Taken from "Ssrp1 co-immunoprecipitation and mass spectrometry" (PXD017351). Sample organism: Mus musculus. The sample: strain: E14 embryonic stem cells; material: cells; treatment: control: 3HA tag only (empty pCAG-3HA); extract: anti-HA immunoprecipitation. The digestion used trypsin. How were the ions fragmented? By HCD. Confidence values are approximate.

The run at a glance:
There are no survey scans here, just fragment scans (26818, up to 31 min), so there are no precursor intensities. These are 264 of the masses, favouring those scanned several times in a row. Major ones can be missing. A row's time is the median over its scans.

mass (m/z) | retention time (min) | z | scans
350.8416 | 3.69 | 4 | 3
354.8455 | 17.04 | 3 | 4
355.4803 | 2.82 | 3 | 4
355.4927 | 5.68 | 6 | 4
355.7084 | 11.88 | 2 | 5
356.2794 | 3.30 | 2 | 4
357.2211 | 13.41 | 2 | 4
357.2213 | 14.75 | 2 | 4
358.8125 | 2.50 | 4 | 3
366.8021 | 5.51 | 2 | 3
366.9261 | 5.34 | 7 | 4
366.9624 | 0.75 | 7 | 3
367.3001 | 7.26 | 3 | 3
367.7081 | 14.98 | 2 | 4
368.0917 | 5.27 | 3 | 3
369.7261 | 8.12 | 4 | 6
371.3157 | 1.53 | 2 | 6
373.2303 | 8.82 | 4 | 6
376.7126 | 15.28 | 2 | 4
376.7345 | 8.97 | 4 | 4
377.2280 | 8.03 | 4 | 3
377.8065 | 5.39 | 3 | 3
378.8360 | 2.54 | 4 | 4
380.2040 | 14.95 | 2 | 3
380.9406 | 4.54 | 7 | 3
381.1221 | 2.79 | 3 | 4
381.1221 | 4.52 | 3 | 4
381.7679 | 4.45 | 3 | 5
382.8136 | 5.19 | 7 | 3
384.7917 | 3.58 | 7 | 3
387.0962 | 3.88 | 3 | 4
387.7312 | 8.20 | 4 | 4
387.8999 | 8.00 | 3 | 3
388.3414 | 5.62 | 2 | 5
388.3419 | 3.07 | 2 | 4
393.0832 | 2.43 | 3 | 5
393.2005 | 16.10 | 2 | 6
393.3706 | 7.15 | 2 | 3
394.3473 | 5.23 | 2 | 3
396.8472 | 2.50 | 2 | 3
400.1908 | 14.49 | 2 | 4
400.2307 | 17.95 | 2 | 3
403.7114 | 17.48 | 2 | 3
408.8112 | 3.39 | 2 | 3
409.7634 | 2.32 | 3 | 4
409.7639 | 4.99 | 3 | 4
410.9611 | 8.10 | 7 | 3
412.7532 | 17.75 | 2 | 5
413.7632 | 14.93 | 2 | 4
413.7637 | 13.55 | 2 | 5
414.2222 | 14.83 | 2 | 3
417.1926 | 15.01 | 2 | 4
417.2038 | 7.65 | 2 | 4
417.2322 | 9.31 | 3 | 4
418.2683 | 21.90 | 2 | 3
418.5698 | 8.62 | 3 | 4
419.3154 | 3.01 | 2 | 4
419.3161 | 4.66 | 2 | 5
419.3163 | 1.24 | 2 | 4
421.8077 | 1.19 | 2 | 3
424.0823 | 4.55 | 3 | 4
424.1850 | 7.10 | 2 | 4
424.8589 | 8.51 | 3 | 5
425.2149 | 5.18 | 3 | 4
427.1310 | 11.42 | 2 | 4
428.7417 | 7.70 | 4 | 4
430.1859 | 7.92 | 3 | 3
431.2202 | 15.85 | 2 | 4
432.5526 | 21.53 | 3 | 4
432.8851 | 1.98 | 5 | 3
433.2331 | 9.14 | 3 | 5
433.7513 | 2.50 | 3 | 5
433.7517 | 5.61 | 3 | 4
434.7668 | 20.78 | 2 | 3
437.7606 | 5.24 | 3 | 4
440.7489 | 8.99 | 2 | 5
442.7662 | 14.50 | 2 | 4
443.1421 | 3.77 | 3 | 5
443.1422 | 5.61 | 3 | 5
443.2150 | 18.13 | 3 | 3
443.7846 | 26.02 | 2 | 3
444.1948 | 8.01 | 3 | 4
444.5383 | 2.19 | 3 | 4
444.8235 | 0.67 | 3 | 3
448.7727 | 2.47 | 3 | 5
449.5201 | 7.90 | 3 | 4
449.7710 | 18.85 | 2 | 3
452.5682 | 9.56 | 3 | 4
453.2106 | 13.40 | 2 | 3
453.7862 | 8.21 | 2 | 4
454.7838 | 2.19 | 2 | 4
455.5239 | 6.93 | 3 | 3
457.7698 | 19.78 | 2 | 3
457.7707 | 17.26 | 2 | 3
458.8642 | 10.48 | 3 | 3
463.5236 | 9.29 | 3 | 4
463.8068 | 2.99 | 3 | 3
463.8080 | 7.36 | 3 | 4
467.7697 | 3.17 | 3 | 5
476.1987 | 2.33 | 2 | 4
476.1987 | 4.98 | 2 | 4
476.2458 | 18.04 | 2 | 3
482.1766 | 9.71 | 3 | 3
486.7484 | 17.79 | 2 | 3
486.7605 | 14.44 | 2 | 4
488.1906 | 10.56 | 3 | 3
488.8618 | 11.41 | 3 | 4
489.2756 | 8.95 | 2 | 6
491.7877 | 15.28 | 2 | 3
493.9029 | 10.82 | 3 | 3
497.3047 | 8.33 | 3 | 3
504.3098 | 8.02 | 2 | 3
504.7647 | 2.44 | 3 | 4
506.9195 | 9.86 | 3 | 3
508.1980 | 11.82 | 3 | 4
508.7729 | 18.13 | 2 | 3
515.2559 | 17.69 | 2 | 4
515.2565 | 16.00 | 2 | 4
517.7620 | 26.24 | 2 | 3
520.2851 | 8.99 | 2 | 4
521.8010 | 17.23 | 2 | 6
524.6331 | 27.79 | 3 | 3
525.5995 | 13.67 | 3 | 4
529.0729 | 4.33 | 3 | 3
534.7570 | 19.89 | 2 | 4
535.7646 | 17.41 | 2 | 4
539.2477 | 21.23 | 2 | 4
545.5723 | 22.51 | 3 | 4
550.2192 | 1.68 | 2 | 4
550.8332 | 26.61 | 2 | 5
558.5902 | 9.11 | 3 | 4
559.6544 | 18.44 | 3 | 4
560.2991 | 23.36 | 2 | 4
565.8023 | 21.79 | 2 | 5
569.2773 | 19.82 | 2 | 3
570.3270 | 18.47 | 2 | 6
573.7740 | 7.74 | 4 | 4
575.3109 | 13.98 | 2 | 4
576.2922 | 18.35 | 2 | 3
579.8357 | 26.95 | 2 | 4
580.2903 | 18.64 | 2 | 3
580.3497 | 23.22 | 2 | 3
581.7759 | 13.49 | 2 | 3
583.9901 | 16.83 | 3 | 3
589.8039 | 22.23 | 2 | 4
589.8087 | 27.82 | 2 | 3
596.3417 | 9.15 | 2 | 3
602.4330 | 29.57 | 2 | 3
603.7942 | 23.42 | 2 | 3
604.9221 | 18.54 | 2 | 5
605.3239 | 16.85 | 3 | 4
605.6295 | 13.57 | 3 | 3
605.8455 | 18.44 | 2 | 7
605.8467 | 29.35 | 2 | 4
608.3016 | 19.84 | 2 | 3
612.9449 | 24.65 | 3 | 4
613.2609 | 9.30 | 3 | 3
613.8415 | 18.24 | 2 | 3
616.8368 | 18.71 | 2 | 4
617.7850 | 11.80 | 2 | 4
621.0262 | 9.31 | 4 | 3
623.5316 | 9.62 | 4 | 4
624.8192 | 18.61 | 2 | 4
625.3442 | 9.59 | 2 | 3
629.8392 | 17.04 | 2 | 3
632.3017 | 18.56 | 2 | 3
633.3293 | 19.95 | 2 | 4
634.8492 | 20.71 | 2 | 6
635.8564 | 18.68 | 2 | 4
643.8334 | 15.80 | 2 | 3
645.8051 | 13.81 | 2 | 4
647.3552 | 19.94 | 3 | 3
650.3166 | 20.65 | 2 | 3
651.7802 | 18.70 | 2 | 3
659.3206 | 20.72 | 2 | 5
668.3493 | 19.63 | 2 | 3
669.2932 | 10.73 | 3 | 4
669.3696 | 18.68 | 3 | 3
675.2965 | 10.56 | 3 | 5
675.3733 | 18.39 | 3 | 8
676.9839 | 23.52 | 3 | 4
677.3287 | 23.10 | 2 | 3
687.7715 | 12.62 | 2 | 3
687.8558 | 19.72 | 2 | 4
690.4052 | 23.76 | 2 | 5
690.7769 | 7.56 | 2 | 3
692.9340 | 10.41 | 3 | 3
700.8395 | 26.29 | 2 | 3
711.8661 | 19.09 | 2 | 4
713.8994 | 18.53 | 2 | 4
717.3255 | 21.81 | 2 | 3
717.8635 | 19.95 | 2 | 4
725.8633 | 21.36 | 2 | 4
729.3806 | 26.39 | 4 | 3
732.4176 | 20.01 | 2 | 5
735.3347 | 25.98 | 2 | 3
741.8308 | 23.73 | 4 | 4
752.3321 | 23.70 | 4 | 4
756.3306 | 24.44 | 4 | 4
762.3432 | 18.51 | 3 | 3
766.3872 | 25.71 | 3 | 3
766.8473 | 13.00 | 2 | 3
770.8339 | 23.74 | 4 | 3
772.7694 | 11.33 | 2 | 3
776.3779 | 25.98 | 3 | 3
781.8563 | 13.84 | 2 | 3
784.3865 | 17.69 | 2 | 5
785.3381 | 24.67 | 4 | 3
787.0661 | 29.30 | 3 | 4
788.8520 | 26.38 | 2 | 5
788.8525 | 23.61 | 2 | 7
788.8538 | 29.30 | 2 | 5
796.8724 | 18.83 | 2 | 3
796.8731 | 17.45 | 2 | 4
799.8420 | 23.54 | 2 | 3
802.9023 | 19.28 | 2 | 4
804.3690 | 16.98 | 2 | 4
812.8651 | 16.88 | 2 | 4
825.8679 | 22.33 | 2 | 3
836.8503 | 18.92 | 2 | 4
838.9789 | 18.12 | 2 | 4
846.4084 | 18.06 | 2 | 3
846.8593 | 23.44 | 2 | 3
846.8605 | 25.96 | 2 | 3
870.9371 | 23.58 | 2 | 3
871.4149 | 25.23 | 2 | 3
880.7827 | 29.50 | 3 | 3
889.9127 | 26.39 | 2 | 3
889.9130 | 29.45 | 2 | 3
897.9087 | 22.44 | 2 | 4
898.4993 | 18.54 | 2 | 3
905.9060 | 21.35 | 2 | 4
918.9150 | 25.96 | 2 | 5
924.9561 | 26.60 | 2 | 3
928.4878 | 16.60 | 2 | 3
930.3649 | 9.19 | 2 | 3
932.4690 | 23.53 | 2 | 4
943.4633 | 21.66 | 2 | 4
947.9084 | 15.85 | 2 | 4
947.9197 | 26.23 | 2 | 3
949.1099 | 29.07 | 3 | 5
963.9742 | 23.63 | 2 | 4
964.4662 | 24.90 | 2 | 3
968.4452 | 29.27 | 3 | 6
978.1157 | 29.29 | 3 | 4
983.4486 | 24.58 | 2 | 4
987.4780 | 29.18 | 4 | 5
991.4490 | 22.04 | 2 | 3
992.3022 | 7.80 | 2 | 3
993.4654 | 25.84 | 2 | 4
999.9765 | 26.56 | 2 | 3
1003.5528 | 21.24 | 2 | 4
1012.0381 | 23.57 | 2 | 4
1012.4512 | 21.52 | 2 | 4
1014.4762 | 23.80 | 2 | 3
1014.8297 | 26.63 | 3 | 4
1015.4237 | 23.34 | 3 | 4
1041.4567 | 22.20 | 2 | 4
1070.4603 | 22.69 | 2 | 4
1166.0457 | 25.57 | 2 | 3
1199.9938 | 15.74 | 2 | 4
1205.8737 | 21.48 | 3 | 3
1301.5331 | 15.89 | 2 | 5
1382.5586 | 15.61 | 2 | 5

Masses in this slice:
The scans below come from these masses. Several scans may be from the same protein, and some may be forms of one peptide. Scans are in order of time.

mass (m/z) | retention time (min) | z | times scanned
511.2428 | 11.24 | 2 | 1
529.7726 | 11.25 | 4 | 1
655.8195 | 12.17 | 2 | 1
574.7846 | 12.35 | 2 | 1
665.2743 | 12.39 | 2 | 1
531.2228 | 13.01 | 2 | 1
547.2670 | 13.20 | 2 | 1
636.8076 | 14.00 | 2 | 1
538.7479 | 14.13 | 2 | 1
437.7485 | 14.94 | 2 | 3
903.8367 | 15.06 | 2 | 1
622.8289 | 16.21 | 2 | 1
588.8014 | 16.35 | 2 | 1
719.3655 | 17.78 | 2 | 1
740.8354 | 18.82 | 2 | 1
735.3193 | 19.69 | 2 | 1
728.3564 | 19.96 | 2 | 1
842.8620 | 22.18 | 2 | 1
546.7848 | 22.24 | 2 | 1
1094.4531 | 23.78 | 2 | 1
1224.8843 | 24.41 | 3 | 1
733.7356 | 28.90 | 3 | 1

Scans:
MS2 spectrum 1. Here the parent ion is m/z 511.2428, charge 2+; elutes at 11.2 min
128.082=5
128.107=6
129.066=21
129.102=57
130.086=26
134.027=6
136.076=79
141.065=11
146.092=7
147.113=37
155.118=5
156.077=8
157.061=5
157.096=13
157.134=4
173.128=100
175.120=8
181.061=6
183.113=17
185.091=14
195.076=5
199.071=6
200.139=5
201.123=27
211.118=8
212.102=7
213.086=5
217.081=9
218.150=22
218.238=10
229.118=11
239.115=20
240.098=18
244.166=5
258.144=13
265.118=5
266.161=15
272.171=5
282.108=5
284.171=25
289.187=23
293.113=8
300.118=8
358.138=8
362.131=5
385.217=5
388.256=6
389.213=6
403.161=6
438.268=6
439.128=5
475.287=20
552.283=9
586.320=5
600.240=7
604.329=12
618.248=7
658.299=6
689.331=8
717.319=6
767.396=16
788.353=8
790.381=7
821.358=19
Rank 1: TVYC[+58.0055]NVHK (confidence 0.90)
Source protein: Transcription intermediary factor 1-beta (Trim28, Q62318)
Assignments: y1-H2O = 129.102 | y1-NH3 = 130.086 | imm(Y) = 136.076 | y1 = 147.113 | a2 = 173.128 | b2-H2O = 183.113 | b2 = 201.123 | y2-H2O = 266.161 | y2 = 284.171 | internal YC[+58.0055]N = 439.128 | y5 = 658.299 | y6 = 821.358

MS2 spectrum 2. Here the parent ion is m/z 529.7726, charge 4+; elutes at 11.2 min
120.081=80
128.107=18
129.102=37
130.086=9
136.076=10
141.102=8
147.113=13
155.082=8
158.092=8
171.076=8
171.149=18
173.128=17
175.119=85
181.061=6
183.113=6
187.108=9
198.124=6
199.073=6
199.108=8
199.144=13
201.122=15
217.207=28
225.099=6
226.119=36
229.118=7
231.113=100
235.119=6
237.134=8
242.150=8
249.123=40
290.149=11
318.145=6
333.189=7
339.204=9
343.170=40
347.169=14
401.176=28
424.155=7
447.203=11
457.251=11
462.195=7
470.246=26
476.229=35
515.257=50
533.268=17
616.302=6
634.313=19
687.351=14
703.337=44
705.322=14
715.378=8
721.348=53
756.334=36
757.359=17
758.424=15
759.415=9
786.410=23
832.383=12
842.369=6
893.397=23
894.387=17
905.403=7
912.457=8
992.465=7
Rank 1: VTSRPSSAPQIVHGNDHASR (confidence 0.90)
Source protein: Guanine nucleotide-binding protein-like 3-like protein (Gnl3l, Q6PGG6)
Assignments: y1-NH3 = 158.092 | a2 = 173.128 | y1 = 175.119 | b2-H2O = 183.113 | b2 = 201.122 | y3 = 333.189 | internal PQI = 339.204 | internal HGND = 424.155 | y8++ = 447.203 | y4 = 470.246 | b7 = 715.378 | y7 = 756.334 | b8 = 786.410 | y8 = 893.397 | y9 = 992.465

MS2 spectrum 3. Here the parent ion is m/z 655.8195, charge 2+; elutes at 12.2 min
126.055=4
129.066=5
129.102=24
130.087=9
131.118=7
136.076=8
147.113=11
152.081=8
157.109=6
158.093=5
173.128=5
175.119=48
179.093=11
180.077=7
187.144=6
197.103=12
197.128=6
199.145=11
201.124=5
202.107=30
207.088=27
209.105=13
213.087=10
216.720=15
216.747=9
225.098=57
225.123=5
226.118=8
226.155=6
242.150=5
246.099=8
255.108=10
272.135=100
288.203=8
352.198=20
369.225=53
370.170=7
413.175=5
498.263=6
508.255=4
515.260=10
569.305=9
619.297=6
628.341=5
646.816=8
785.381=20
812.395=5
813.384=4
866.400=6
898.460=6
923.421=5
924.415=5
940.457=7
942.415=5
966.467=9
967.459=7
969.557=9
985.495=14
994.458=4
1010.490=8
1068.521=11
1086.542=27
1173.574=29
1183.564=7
Rank 1: HSTSISEAEPPR (confidence 0.99)
Source protein: L-threonine 3-dehydrogenase, mitochondrial (Tdh, Q8K3F7)
Assignments: y1-H2O = 157.109 | y1-NH3 = 158.093 | internal SI-CO = 173.128 | y1 = 175.119 | a2 = 197.103 | internal SI = 201.124 | b2-H2O = 207.088 | b2 = 225.098 | y3-NH3 = 352.198 | y3 = 369.225 | b4 = 413.175 | y4 = 498.263 | b5-H2O = 508.255 | y5 = 569.305 | parent-H2O++ = 646.816 | y7 = 785.381 | y8 = 898.460 | b9 = 942.415 | y9 = 985.495 | y10 = 1086.542 | y11 = 1173.574

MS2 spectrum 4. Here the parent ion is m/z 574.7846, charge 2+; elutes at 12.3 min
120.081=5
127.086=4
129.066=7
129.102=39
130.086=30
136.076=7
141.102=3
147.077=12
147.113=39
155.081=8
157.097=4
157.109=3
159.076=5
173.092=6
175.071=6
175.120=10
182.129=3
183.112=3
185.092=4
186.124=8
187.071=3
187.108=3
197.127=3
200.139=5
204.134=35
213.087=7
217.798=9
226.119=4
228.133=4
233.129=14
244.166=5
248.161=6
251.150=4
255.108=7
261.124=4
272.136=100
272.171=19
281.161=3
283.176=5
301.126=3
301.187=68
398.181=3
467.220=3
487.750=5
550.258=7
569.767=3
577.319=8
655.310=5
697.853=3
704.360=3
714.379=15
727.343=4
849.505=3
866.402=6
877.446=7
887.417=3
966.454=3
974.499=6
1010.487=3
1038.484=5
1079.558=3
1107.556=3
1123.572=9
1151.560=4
Rank 1: SSPYHSELTK (confidence 0.99)
Source protein: Protein SREK1IP1 (Srek1ip1, Q4V9W2)
Assignments: y1-H2O = 129.102 | y1-NH3 = 130.086 | imm(Y) = 136.076 | a2 = 147.077 | y1 = 147.113 | b2 = 175.071 | y2 = 248.161 | internal PYH = 398.181 | y8++ = 487.750 | y5 = 577.319 | y6 = 714.379 | internal PYHSEL = 727.343 | y7 = 877.446 | y8 = 974.499

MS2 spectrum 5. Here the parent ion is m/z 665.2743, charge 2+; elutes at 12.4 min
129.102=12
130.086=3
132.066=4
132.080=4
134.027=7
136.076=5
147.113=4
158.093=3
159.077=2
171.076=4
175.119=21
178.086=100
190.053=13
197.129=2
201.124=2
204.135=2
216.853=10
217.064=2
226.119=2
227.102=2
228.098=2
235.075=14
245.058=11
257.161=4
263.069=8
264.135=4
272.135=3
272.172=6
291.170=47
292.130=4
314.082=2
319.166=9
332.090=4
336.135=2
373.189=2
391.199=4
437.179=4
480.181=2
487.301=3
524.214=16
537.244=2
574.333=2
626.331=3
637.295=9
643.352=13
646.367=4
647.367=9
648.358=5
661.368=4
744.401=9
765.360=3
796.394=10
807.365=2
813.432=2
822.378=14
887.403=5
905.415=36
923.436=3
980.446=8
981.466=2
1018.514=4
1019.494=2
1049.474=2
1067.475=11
Rank 1: C[+58.0055]TSGTGQISTC[+58.0055]R (confidence 0.90)
Source protein: CBY1-interacting BAR domain-containing protein 1 (Cibar1, Q8BP22)
Assignments: a1 = 134.027 | y1-NH3 = 158.093 | y1 = 175.119 | a2 = 235.075 | b2-H2O = 245.058 | b2 = 263.069 | b3-H2O = 332.090 | y2 = 336.135 | y3 = 437.179 | y4 = 524.214 | y5 = 637.295 | y6 = 765.360 | y7 = 822.378 | y8-H2O = 905.415 | y8 = 923.436 | y9 = 980.446 | y10-H2O = 1049.474 | y10 = 1067.475

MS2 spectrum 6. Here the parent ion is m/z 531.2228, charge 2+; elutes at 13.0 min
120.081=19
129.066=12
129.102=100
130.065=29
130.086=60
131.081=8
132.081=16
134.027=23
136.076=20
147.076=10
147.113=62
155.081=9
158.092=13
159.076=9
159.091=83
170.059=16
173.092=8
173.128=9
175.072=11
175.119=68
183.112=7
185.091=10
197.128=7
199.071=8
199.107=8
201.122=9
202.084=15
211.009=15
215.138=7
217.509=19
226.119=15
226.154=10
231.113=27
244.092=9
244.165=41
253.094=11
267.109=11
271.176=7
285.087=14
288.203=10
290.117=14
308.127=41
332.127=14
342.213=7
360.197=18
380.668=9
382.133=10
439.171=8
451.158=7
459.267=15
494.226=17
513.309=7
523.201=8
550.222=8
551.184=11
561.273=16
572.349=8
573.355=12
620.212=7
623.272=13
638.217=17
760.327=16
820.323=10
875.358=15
Rank 1: WDHESVC[+58.0055]K (confidence 0.90)
Source protein: Luc7-like protein 3 (Luc7l3, Q5SUF2)
Assignments: y1-H2O = 129.102 | y1-NH3 = 130.086 | y1 = 147.113 | imm(W) = 159.091 | y2-H2O = 290.117 | y2 = 308.127 | y6++ = 380.668 | internal DHE = 382.133 | b3 = 439.171 | y4 = 494.226 | y5 = 623.272 | y6 = 760.327 | y7 = 875.358

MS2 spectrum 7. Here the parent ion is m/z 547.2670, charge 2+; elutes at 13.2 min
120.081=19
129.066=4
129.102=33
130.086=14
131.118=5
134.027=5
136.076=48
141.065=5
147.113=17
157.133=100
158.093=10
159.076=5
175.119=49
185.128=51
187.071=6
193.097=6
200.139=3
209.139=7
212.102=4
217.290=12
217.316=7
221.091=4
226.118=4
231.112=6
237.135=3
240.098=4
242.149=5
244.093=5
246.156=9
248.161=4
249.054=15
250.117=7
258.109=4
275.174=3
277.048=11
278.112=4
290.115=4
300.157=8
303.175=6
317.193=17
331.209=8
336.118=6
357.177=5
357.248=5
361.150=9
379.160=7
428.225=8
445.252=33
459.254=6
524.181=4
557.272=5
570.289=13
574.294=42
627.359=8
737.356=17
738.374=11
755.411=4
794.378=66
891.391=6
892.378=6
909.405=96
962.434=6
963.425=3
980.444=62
Rank 1: IADGYEQAAR (confidence 0.99)
Source protein: T-complex protein 1 subunit epsilon (Cct5, P80316)
Assignments: imm(Y) = 136.076 | a2 = 157.133 | y1-NH3 = 158.093 | internal AD-CO = 159.076 | y1 = 175.119 | b2 = 185.128 | internal AD = 187.071 | internal GY-CO = 193.097 | internal GY = 221.091 | internal EQ-H2O = 240.098 | internal ADG = 244.093 | y2 = 246.156 | internal EQ = 258.109 | b3 = 300.157 | y3 = 317.193 | internal DGY = 336.118 | b4 = 357.177 | y4-NH3 = 428.225 | y4 = 445.252 | y5-NH3 = 557.272 | y5 = 574.294 | y6 = 737.356 | y7 = 794.378 | y8-H2O = 891.391 | y8-NH3 = 892.378 | y8 = 909.405 | y9-H2O = 962.434 | y9-NH3 = 963.425 | y9 = 980.444

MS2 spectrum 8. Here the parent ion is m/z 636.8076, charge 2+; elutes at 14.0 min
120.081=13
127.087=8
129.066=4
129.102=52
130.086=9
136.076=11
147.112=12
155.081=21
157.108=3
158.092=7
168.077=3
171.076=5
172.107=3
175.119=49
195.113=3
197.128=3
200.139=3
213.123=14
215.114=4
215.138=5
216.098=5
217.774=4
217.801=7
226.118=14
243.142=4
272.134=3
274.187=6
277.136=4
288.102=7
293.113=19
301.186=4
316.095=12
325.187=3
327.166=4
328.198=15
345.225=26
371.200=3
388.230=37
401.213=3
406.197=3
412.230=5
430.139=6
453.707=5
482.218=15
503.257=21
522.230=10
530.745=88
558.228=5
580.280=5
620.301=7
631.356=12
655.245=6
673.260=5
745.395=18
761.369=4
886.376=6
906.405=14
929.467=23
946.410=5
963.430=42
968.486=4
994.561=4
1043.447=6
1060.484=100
Rank 1: [+42.0106]-AVPGC[+58.0055]NKDNVR (confidence 0.90)
Source protein: Protein SREK1IP1 (Srek1ip1, Q4V9W2)
Assignments: internal PG-CO = 127.087 | internal PG = 155.081 | y1-H2O = 157.108 | y1-NH3 = 158.092 | y1 = 175.119 | b2-H2O = 195.113 | internal VP = 197.128 | b2 = 213.123 | y2 = 274.187 | internal PGC[+58.0055] = 316.095 | y3-NH3 = 371.200 | y3 = 388.230 | internal PGC[+58.0055]N = 430.139 | y7++ = 453.707 | y8++ = 482.218 | y4 = 503.257 | y9-NH3++ = 522.230 | y9++ = 530.745 | y10++ = 580.280 | y5 = 631.356 | internal PGC[+58.0055]NKD = 673.260 | y6 = 745.395 | y7 = 906.405 | y8-NH3 = 946.410 | y8 = 963.430 | y9-NH3 = 1043.447 | y9 = 1060.484

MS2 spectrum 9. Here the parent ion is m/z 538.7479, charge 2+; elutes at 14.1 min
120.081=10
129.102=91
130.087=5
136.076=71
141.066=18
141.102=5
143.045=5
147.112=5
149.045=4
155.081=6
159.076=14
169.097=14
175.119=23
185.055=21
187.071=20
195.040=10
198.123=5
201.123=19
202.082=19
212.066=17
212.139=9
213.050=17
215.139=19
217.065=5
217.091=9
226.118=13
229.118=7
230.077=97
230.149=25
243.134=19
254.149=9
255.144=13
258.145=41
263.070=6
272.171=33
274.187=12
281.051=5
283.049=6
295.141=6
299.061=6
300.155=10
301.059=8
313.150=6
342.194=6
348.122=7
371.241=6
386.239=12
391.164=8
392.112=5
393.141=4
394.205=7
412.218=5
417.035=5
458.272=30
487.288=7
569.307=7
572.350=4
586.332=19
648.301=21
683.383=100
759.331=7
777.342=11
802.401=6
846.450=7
Rank 1: ADLEC[+58.0055]TKPAA (confidence 0.90)
Source protein: Complement C3 (C3, P01027)
Assignments: a2 = 159.076 | b2 = 187.071 | y3 = 258.145 | b3 = 300.155 | y4 = 386.239 | y5 = 487.288 | y6 = 648.301 | y7-H2O = 759.331 | y7 = 777.342

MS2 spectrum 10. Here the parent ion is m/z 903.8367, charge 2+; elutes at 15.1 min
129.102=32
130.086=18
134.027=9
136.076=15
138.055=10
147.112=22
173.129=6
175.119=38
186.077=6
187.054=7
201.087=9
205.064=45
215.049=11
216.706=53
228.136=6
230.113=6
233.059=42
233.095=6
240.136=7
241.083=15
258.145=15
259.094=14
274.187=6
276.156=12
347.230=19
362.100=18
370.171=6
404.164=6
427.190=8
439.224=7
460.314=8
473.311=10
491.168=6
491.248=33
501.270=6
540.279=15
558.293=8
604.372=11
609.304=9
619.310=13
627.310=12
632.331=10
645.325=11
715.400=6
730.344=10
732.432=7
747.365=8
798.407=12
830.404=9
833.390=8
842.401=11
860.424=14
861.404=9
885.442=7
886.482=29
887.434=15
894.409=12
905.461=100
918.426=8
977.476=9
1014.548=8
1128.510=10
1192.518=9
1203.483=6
Rank 1: C[+58.0055]AEENC[+58.0055]FM[+15.9949]QQSQEK (confidence 0.90)
Source protein: Complement C3 (C3, P01027)
Assignments: y1-H2O = 129.102 | y1-NH3 = 130.086 | a1 = 134.027 | y1 = 147.112 | a2 = 205.064 | b2-H2O = 215.049 | b2 = 233.059 | y2-H2O = 258.145 | y2 = 276.156 | b3 = 362.100 | internal M[+15.9949]QQ = 404.164 | y4 = 491.248 | y5 = 619.310 | y6-NH3 = 730.344 | y6 = 747.365 | y7-CH4SO = 830.404 | y7 = 894.409 | y8-CH4SO = 977.476

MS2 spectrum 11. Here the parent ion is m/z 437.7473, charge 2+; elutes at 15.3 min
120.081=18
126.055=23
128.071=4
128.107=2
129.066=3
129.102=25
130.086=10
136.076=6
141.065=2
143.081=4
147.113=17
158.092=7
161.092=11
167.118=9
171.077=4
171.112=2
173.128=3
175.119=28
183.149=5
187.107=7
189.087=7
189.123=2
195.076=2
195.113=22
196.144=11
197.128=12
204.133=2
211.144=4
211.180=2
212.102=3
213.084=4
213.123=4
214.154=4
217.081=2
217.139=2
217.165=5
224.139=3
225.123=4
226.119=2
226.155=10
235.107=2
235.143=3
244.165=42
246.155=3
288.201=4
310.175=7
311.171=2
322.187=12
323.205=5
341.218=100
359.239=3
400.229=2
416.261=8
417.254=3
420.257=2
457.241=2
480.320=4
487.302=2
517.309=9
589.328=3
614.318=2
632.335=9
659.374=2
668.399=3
Rank 1: QLDTGLAR picked at isotope +1 (confidence 0.90)
Assignments: y1-NH3 = 158.092 | y1 = 175.119 | a2 = 214.154 | b2-H2O = 224.139 | b2-NH3 = 225.123 | y2 = 246.155 | y3 = 359.239 | y4 = 416.261 | y5 = 517.309 | y6-H2O = 614.318 | y6 = 632.335

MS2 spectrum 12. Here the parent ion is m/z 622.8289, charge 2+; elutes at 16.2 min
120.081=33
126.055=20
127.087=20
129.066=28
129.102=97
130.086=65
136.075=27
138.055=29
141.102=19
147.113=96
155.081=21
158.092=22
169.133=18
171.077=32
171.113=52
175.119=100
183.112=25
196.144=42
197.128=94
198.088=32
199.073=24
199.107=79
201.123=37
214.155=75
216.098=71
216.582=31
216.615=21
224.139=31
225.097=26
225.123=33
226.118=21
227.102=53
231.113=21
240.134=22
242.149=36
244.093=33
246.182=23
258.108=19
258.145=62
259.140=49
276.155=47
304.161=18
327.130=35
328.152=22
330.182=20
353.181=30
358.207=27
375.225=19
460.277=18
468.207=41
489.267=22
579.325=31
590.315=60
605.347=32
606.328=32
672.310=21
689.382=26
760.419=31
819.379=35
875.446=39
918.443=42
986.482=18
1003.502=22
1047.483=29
Rank 1: QLQDAVTNVEK (confidence 0.99)
Source protein: CBY1-interacting BAR domain-containing protein 1 (Cibar1, Q8BP22)
Assignments: y1-H2O = 129.102 | y1-NH3 = 130.086 | y1 = 147.113 | a2 = 214.155 | b2-H2O = 224.139 | b2-NH3 = 225.123 | b2 = 242.149 | y2-H2O = 258.145 | y2 = 276.155 | b3-NH3 = 353.181 | y3 = 375.225 | b4-NH3 = 468.207 | y4 = 489.267 | y5 = 590.315 | y6 = 689.382 | y7 = 760.419 | y8 = 875.446 | y9-NH3 = 986.482 | y9 = 1003.502
Likely interfering peptide: TPEVDDEALEK, charge 2, m/z 623.30; its peaks: b2 = 199.107 | b3 = 328.152 | y4 = 460.277 | y8 = 918.443 | y9 = 1047.483

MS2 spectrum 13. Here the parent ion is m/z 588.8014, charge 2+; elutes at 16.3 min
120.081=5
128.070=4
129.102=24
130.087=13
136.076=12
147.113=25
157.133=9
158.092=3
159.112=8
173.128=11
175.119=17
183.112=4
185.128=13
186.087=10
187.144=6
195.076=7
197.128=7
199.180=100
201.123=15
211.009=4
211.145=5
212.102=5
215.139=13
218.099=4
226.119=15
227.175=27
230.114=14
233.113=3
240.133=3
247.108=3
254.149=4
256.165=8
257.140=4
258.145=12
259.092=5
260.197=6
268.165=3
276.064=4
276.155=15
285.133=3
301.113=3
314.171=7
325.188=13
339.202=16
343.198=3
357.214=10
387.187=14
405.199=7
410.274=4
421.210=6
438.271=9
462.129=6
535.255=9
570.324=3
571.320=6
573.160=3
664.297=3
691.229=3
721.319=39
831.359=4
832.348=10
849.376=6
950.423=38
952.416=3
Rank 1: LITQGENC[+58.0055]IK (confidence 0.90)
Source protein: Complement C3 (C3, P01027)
Assignments: y1-H2O = 129.102 | y1-NH3 = 130.087 | y1 = 147.113 | internal QG-CO = 158.092 | internal QG = 186.087 | internal IT-CO = 187.144 | internal IT-H2O = 197.128 | a2 = 199.180 | internal TQ-H2O = 212.102 | internal IT = 215.139 | b2 = 227.175 | internal TQ = 230.114 | y2 = 260.197 | internal NC[+58.0055] = 276.064 | internal GEN = 301.113 | internal ITQ-H2O = 325.188 | internal ITQ = 343.198 | y3 = 421.210 | b4-H2O = 438.271 | internal GENC[+58.0055] = 462.129 | y4 = 535.255 | y5 = 664.297 | y6 = 721.319 | y7-H2O = 831.359 | y7-NH3 = 832.348 | y7 = 849.376 | y8 = 950.423

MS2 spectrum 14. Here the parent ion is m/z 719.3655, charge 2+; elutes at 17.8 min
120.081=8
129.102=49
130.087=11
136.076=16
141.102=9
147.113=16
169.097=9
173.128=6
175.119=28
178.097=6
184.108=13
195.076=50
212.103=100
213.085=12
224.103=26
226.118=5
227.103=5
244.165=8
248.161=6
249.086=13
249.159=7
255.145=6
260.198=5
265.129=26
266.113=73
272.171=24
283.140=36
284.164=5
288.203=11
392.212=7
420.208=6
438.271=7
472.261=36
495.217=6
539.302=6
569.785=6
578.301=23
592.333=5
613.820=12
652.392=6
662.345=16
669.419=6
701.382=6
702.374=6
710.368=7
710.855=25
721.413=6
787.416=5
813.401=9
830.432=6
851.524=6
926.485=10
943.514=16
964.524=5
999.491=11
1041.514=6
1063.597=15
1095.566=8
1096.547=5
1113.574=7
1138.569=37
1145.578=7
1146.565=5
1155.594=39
Rank 1: NPAPDLC[+58.0055]IQRPR (confidence 0.90)
Source protein: L-threonine 3-dehydrogenase, mitochondrial (Tdh, Q8K3F7)
Assignments: internal PA-CO = 141.102 | internal PA = 169.097 | y1 = 175.119 | a2 = 184.108 | b2-NH3 = 195.076 | b2 = 212.103 | internal PD = 213.085 | a3 = 255.145 | b3-H2O = 265.129 | b3-NH3 = 266.113 | y2 = 272.171 | b3 = 283.140 | y7++ = 472.261 | b5 = 495.217 | y4-NH3 = 539.302 | y9-NH3++ = 569.785 | y9++ = 578.301 | y10++ = 613.820 | y5-NH3 = 652.392 | y11++ = 662.345 | y5 = 669.419 | parent-H2O++ = 710.368 | parent-NH3++ = 710.855 | y6-NH3 = 813.401 | y6 = 830.432 | y7-NH3 = 926.485 | y7 = 943.514 | y8-NH3 = 1041.514 | y9-NH3 = 1138.569 | y9 = 1155.594

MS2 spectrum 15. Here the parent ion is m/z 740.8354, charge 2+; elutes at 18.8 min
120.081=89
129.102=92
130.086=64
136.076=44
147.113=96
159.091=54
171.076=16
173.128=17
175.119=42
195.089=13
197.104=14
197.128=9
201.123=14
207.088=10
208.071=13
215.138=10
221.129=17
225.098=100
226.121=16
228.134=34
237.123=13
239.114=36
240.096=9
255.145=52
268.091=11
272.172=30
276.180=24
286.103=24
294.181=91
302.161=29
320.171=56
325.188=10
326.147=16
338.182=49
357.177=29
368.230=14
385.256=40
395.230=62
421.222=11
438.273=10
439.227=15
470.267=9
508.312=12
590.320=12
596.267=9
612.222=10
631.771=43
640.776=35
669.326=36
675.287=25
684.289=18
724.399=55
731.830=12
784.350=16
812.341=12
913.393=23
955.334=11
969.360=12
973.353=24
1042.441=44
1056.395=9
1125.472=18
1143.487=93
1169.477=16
Rank 1: ISHTEEDC[+58.0055]LTFK (confidence 0.90)
Source protein: Complement C3 (C3, P01027)
Assignments: imm(F) = 120.081 | y1-H2O = 129.102 | y1-NH3 = 130.086 | y1 = 147.113 | a2 = 173.128 | internal SH-CO = 197.104 | internal LT-H2O = 197.128 | b2 = 201.123 | internal SH-H2O = 207.088 | internal LT = 215.138 | internal SH = 225.098 | internal HT = 239.114 | y2 = 294.181 | b3-H2O = 320.171 | internal SHT = 326.147 | b3 = 338.182 | y3 = 395.230 | b4-H2O = 421.222 | b4 = 439.227 | y4 = 508.312 | y10-H2O++ = 631.771 | y10++ = 640.776 | y5 = 669.326 | y11-H2O++ = 675.287 | y11++ = 684.289 | parent-H2O++ = 731.830 | y6 = 784.350 | b7 = 812.341 | y7 = 913.393 | b8 = 973.353 | y8 = 1042.441 | y9-H2O = 1125.472 | y9 = 1143.487 | b10-H2O = 1169.477

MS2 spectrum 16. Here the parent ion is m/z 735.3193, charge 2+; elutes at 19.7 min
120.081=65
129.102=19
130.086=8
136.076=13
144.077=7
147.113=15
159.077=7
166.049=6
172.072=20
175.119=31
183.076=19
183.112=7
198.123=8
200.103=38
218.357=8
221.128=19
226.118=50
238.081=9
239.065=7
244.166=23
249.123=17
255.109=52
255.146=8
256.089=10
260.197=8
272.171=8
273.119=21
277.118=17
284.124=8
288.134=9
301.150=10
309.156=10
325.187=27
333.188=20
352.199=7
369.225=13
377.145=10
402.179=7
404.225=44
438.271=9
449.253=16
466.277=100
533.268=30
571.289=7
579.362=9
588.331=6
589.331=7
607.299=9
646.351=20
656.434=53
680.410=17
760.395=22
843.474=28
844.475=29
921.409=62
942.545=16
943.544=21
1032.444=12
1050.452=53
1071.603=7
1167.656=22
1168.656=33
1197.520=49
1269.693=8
Rank 1: NGTFEC[+58.0055]NLEAGTR (confidence 0.90)
Source protein: L-threonine 3-dehydrogenase, mitochondrial (Tdh, Q8K3F7)
Assignments: imm(F) = 120.081 | a2 = 144.077 | b2 = 172.072 | y1 = 175.119 | b3-H2O = 255.109 | b3-NH3 = 256.089 | b3 = 273.119 | y3 = 333.188 | b4-H2O = 402.179 | y4 = 404.225 | y5 = 533.268 | y6 = 646.351 | y7 = 760.395 | y8 = 921.409 | y9-H2O = 1032.444 | y9 = 1050.452 | y10 = 1197.520
Likely interfering peptide: AQTPQVYTIPPPR, charge 2, m/z 734.40; its peaks: b2 = 200.103 | y2 = 272.171 | b3 = 301.150 | y3 = 369.225 | y4 = 466.277 | y5 = 579.362 | y6 = 680.410 | y7 = 843.474 | y8 = 942.545 | y10 = 1167.656

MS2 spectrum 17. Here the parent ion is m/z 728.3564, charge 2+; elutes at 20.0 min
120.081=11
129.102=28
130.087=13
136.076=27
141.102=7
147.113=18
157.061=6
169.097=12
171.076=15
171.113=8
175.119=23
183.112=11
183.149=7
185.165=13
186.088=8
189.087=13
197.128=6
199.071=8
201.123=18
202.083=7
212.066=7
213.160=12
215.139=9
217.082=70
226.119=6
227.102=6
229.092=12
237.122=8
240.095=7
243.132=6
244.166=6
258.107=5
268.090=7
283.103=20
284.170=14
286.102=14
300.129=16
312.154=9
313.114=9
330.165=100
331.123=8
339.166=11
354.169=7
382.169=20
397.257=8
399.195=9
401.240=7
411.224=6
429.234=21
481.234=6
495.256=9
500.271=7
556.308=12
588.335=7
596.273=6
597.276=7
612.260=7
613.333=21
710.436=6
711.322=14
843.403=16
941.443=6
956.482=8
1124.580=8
Rank 1: ESNPALGIDC[+58.0055]LHK picked at isotope +1 (confidence 0.85) / anything else (confidence 0.15)
Source protein: T-complex protein 1 subunit epsilon (Cct5, P80316)
Assignments: y1-H2O = 129.102 | y1-NH3 = 130.087 | y1 = 147.113 | a2 = 189.087 | b2-H2O = 199.071 | b2 = 217.082 | y2 = 284.170 | b3-H2O = 313.114 | b3 = 331.123 | y3 = 397.257 | y7 = 843.403 | y8 = 956.482 | y10 = 1124.580

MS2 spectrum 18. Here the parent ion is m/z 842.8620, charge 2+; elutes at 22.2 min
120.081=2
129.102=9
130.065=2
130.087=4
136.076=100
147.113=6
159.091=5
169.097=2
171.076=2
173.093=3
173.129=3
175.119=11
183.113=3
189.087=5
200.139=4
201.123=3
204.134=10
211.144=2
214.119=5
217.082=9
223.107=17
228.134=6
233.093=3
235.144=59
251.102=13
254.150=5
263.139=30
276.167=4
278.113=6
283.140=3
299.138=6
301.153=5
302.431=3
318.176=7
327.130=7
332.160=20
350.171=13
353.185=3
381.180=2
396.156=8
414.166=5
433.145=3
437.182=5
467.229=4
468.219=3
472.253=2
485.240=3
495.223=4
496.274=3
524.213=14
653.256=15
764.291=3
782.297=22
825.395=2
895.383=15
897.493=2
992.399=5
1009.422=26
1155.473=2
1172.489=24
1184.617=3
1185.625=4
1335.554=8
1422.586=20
Rank 1: VYSYYNLEESC[+58.0055]TR (confidence 0.90)
Source protein: Complement C3 (C3, P01027)
Assignments: imm(Y) = 136.076 | y1 = 175.119 | internal ES-CO = 189.087 | internal NL-CO = 200.139 | internal ES = 217.082 | internal YS-CO = 223.107 | internal NL = 228.134 | internal YS-H2O = 233.093 | a2 = 235.144 | internal YS = 251.102 | b2 = 263.139 | y2 = 276.167 | internal YN = 278.113 | b3-H2O = 332.160 | b3 = 350.171 | internal YSY-H2O = 396.156 | internal YSY = 414.166 | y3 = 437.182 | b4-H2O = 495.223 | y4 = 524.213 | y5 = 653.256 | y6-H2O = 764.291 | y6 = 782.297 | y7 = 895.383 | y8-NH3 = 992.399 | y8 = 1009.422 | y9-NH3 = 1155.473 | y9 = 1172.489 | y10 = 1335.554 | y11 = 1422.586

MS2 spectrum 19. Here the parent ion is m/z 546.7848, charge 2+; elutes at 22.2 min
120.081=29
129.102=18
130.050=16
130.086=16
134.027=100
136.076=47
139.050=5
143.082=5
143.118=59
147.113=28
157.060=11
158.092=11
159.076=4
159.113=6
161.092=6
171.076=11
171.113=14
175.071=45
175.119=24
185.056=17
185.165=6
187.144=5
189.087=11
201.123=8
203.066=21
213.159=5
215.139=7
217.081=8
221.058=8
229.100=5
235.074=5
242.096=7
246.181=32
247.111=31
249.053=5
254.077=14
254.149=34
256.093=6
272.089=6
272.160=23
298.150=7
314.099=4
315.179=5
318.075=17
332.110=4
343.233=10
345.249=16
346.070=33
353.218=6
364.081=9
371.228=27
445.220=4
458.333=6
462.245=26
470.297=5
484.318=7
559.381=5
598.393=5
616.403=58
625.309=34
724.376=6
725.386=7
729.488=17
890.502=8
Rank 1: DSC[+58.0055]IGTLVVK (confidence 0.90)
Source protein: Complement C3 (C3, P01027)
Assignments: y1-H2O = 129.102 | y1-NH3 = 130.086 | y1 = 147.113 | a2 = 175.071 | b2-H2O = 185.056 | b2 = 203.066 | y2 = 246.181 | internal IGT-H2O = 254.149 | internal IGT = 272.160 | y3 = 345.249 | b3-H2O = 346.070 | b3 = 364.081 | internal GTLV = 371.228 | y4 = 458.333 | y5 = 559.381 | y6-H2O = 598.393 | y6 = 616.403 | y7 = 729.488 | y8 = 890.502

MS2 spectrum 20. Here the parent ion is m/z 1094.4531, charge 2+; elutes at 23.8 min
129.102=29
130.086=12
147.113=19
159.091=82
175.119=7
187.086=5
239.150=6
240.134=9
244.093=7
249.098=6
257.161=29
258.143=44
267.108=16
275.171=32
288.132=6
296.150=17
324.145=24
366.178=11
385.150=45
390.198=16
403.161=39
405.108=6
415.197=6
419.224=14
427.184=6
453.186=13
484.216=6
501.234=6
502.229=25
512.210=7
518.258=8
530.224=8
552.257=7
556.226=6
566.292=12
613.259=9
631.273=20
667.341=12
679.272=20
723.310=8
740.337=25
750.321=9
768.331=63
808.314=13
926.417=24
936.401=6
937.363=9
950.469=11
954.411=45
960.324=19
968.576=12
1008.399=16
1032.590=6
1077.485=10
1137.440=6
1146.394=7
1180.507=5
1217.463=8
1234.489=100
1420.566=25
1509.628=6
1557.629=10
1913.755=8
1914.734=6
Rank 1: DTWVEHWPEAEEC[+58.0055]QDQK (confidence 0.90)
Source protein: Complement C3 (C3, P01027)
Assignments: y1-H2O = 129.102 | y1-NH3 = 130.086 | y1 = 147.113 | imm(W) = 159.091 | internal QD = 244.093 | internal EH-H2O = 249.098 | y2-H2O = 257.161 | y2-NH3 = 258.143 | internal EH = 267.108 | y2 = 275.171 | internal TW = 288.132 | internal HW-CO = 296.150 | internal HW = 324.145 | internal VEH = 366.178 | b3-H2O = 385.150 | y3 = 390.198 | b3 = 403.161 | internal C[+58.0055]QD = 405.108 | internal WVE = 415.197 | internal PEAE = 427.184 | internal EHW = 453.186 | b4-H2O = 484.216 | y4-NH3 = 501.234 | b4 = 502.229 | y4 = 518.258 | internal WVEH = 552.257 | internal PEAEE = 556.226 | b5-H2O = 613.259 | b5 = 631.273 | y5 = 679.272 | a6 = 740.337 | b6-H2O = 750.321 | b6 = 768.331 | y6 = 808.314 | a7 = 926.417 | b7-H2O = 936.401 | y7 = 937.363 | b7 = 954.411 | y8 = 1008.399 | y9 = 1137.440 | b9 = 1180.507 | y10-NH3 = 1217.463 | y10 = 1234.489 | y11 = 1420.566 | b12 = 1509.628 | y12 = 1557.629

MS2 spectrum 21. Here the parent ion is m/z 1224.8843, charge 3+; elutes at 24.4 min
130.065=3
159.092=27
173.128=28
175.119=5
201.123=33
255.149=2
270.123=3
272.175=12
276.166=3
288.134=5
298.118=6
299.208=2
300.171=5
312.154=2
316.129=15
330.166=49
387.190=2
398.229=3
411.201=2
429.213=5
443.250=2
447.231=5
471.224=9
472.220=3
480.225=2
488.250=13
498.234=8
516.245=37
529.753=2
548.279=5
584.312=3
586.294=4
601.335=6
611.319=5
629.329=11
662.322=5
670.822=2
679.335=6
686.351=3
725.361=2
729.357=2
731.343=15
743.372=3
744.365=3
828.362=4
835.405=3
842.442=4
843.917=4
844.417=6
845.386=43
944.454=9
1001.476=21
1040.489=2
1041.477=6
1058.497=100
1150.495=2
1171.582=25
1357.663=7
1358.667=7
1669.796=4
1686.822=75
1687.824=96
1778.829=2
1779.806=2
Rank 1: no reliable match

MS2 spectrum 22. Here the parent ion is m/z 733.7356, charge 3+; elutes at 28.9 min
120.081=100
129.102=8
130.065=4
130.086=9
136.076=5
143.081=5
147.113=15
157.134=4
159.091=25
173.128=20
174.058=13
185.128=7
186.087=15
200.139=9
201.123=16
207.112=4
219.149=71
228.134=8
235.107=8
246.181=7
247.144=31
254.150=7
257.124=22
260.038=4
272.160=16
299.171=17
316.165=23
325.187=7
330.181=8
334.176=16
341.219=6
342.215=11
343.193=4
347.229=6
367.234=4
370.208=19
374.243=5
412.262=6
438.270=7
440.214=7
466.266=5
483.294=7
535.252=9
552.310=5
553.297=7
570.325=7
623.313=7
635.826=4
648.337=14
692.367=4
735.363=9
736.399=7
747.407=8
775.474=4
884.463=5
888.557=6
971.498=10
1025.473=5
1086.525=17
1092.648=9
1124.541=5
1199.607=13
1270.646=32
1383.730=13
Rank 1: VFSLAANLIAIDSHVLC[+58.0055]GAVK (confidence 0.90)
Source protein: Complement C3 (C3, P01027)
Assignments: imm(F) = 120.081 | y1-H2O = 129.102 | y1-NH3 = 130.086 | internal AA = 143.081 | y1 = 147.113 | internal LA-CO = 157.134 | internal SL-CO = 173.128 | internal LA = 185.128 | internal AN = 186.087 | internal NL-CO = 200.139 | internal SL = 201.123 | internal FS-CO = 207.112 | a2 = 219.149 | internal NL = 228.134 | internal FS = 235.107 | y2 = 246.181 | b2 = 247.144 | internal SLA-H2O = 254.150 | internal AAN = 257.124 | internal SLA = 272.160 | internal ANL = 299.171 | b3-H2O = 316.165 | b3 = 334.176 | internal NLI = 341.219 | internal LAAN = 370.208 | y4 = 374.243 | y5 = 535.252 | y12++ = 635.826 | y6 = 648.337 | y13++ = 692.367 | y7 = 747.407 | y8 = 884.463 | y9 = 971.498 | y10 = 1086.525 | y11 = 1199.607 | y12 = 1270.646 | y13 = 1383.730

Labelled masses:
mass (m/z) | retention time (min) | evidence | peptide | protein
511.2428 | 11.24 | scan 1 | TVYC[+58.0055]NVHK | Trim28
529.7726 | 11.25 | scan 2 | VTSRPSSAPQIVHGNDHASR | Gnl3l
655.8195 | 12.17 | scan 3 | HSTSISEAEPPR | Tdh
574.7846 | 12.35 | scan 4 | SSPYHSELTK | Srek1ip1
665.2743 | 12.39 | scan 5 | C[+58.0055]TSGTGQISTC[+58.0055]R | Cibar1
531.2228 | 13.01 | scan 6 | WDHESVC[+58.0055]K | Luc7l3
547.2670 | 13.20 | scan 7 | IADGYEQAAR | Cct5
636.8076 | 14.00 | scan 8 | [+42.0106]-AVPGC[+58.0055]NKDNVR | Srek1ip1
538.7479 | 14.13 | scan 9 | ADLEC[+58.0055]TKPAA | C3
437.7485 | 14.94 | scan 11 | QLDTGLAR picked at isotope +1 | -
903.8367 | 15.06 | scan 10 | C[+58.0055]AEENC[+58.0055]FM[+15.9949]QQSQEK | C3
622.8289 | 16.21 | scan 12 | QLQDAVTNVEK | Cibar1
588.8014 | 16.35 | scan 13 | LITQGENC[+58.0055]IK | C3
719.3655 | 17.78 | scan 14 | NPAPDLC[+58.0055]IQRPR | Tdh
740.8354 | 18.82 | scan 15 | ISHTEEDC[+58.0055]LTFK | C3
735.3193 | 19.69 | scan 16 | NGTFEC[+58.0055]NLEAGTR | Tdh
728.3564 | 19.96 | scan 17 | ESNPALGIDC[+58.0055]LHK picked at isotope +1 | Cct5
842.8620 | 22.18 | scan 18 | VYSYYNLEESC[+58.0055]TR | C3
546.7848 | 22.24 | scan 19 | DSC[+58.0055]IGTLVVK | C3
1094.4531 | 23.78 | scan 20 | DTWVEHWPEAEEC[+58.0055]QDQK | C3
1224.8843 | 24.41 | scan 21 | unknown | -
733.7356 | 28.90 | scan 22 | VFSLAANLIAIDSHVLC[+58.0055]GAVK | C3

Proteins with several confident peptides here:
- Scans 3, 14 and 16: 3 peptides of L-threonine 3-dehydrogenase, mitochondrial (Tdh, Q8K3F7). These scans cover residues 46-57, 181-192 and 250-262 of its 373 residues.
- Scans 4 and 8: 2 peptides of Protein SREK1IP1 (Srek1ip1, Q4V9W2). These scans cover residues 2-12 and 143-152 of its 153 residues.
- Scans 5 and 12: 2 peptides of CBY1-interacting BAR domain-containing protein 1 (Cibar1, Q8BP22). These scans cover residues 15-25 and 253-264 of its 286 residues.
- Scans 7 and 17: 2 peptides of T-complex protein 1 subunit epsilon (Cct5, P80316). These scans cover residues 133-142 and 484-496 of its 541 residues.
- Scans 9, 10, 13, 15, 18, 19, 20 and 22: 8 peptides of Complement C3 (C3, P01027). These scans cover residues 557-566, 657-666, 713-722, 1085-1105, 1451-1462, 1479-1491, 1513-1526 and 1625-1641 of its 1663 residues.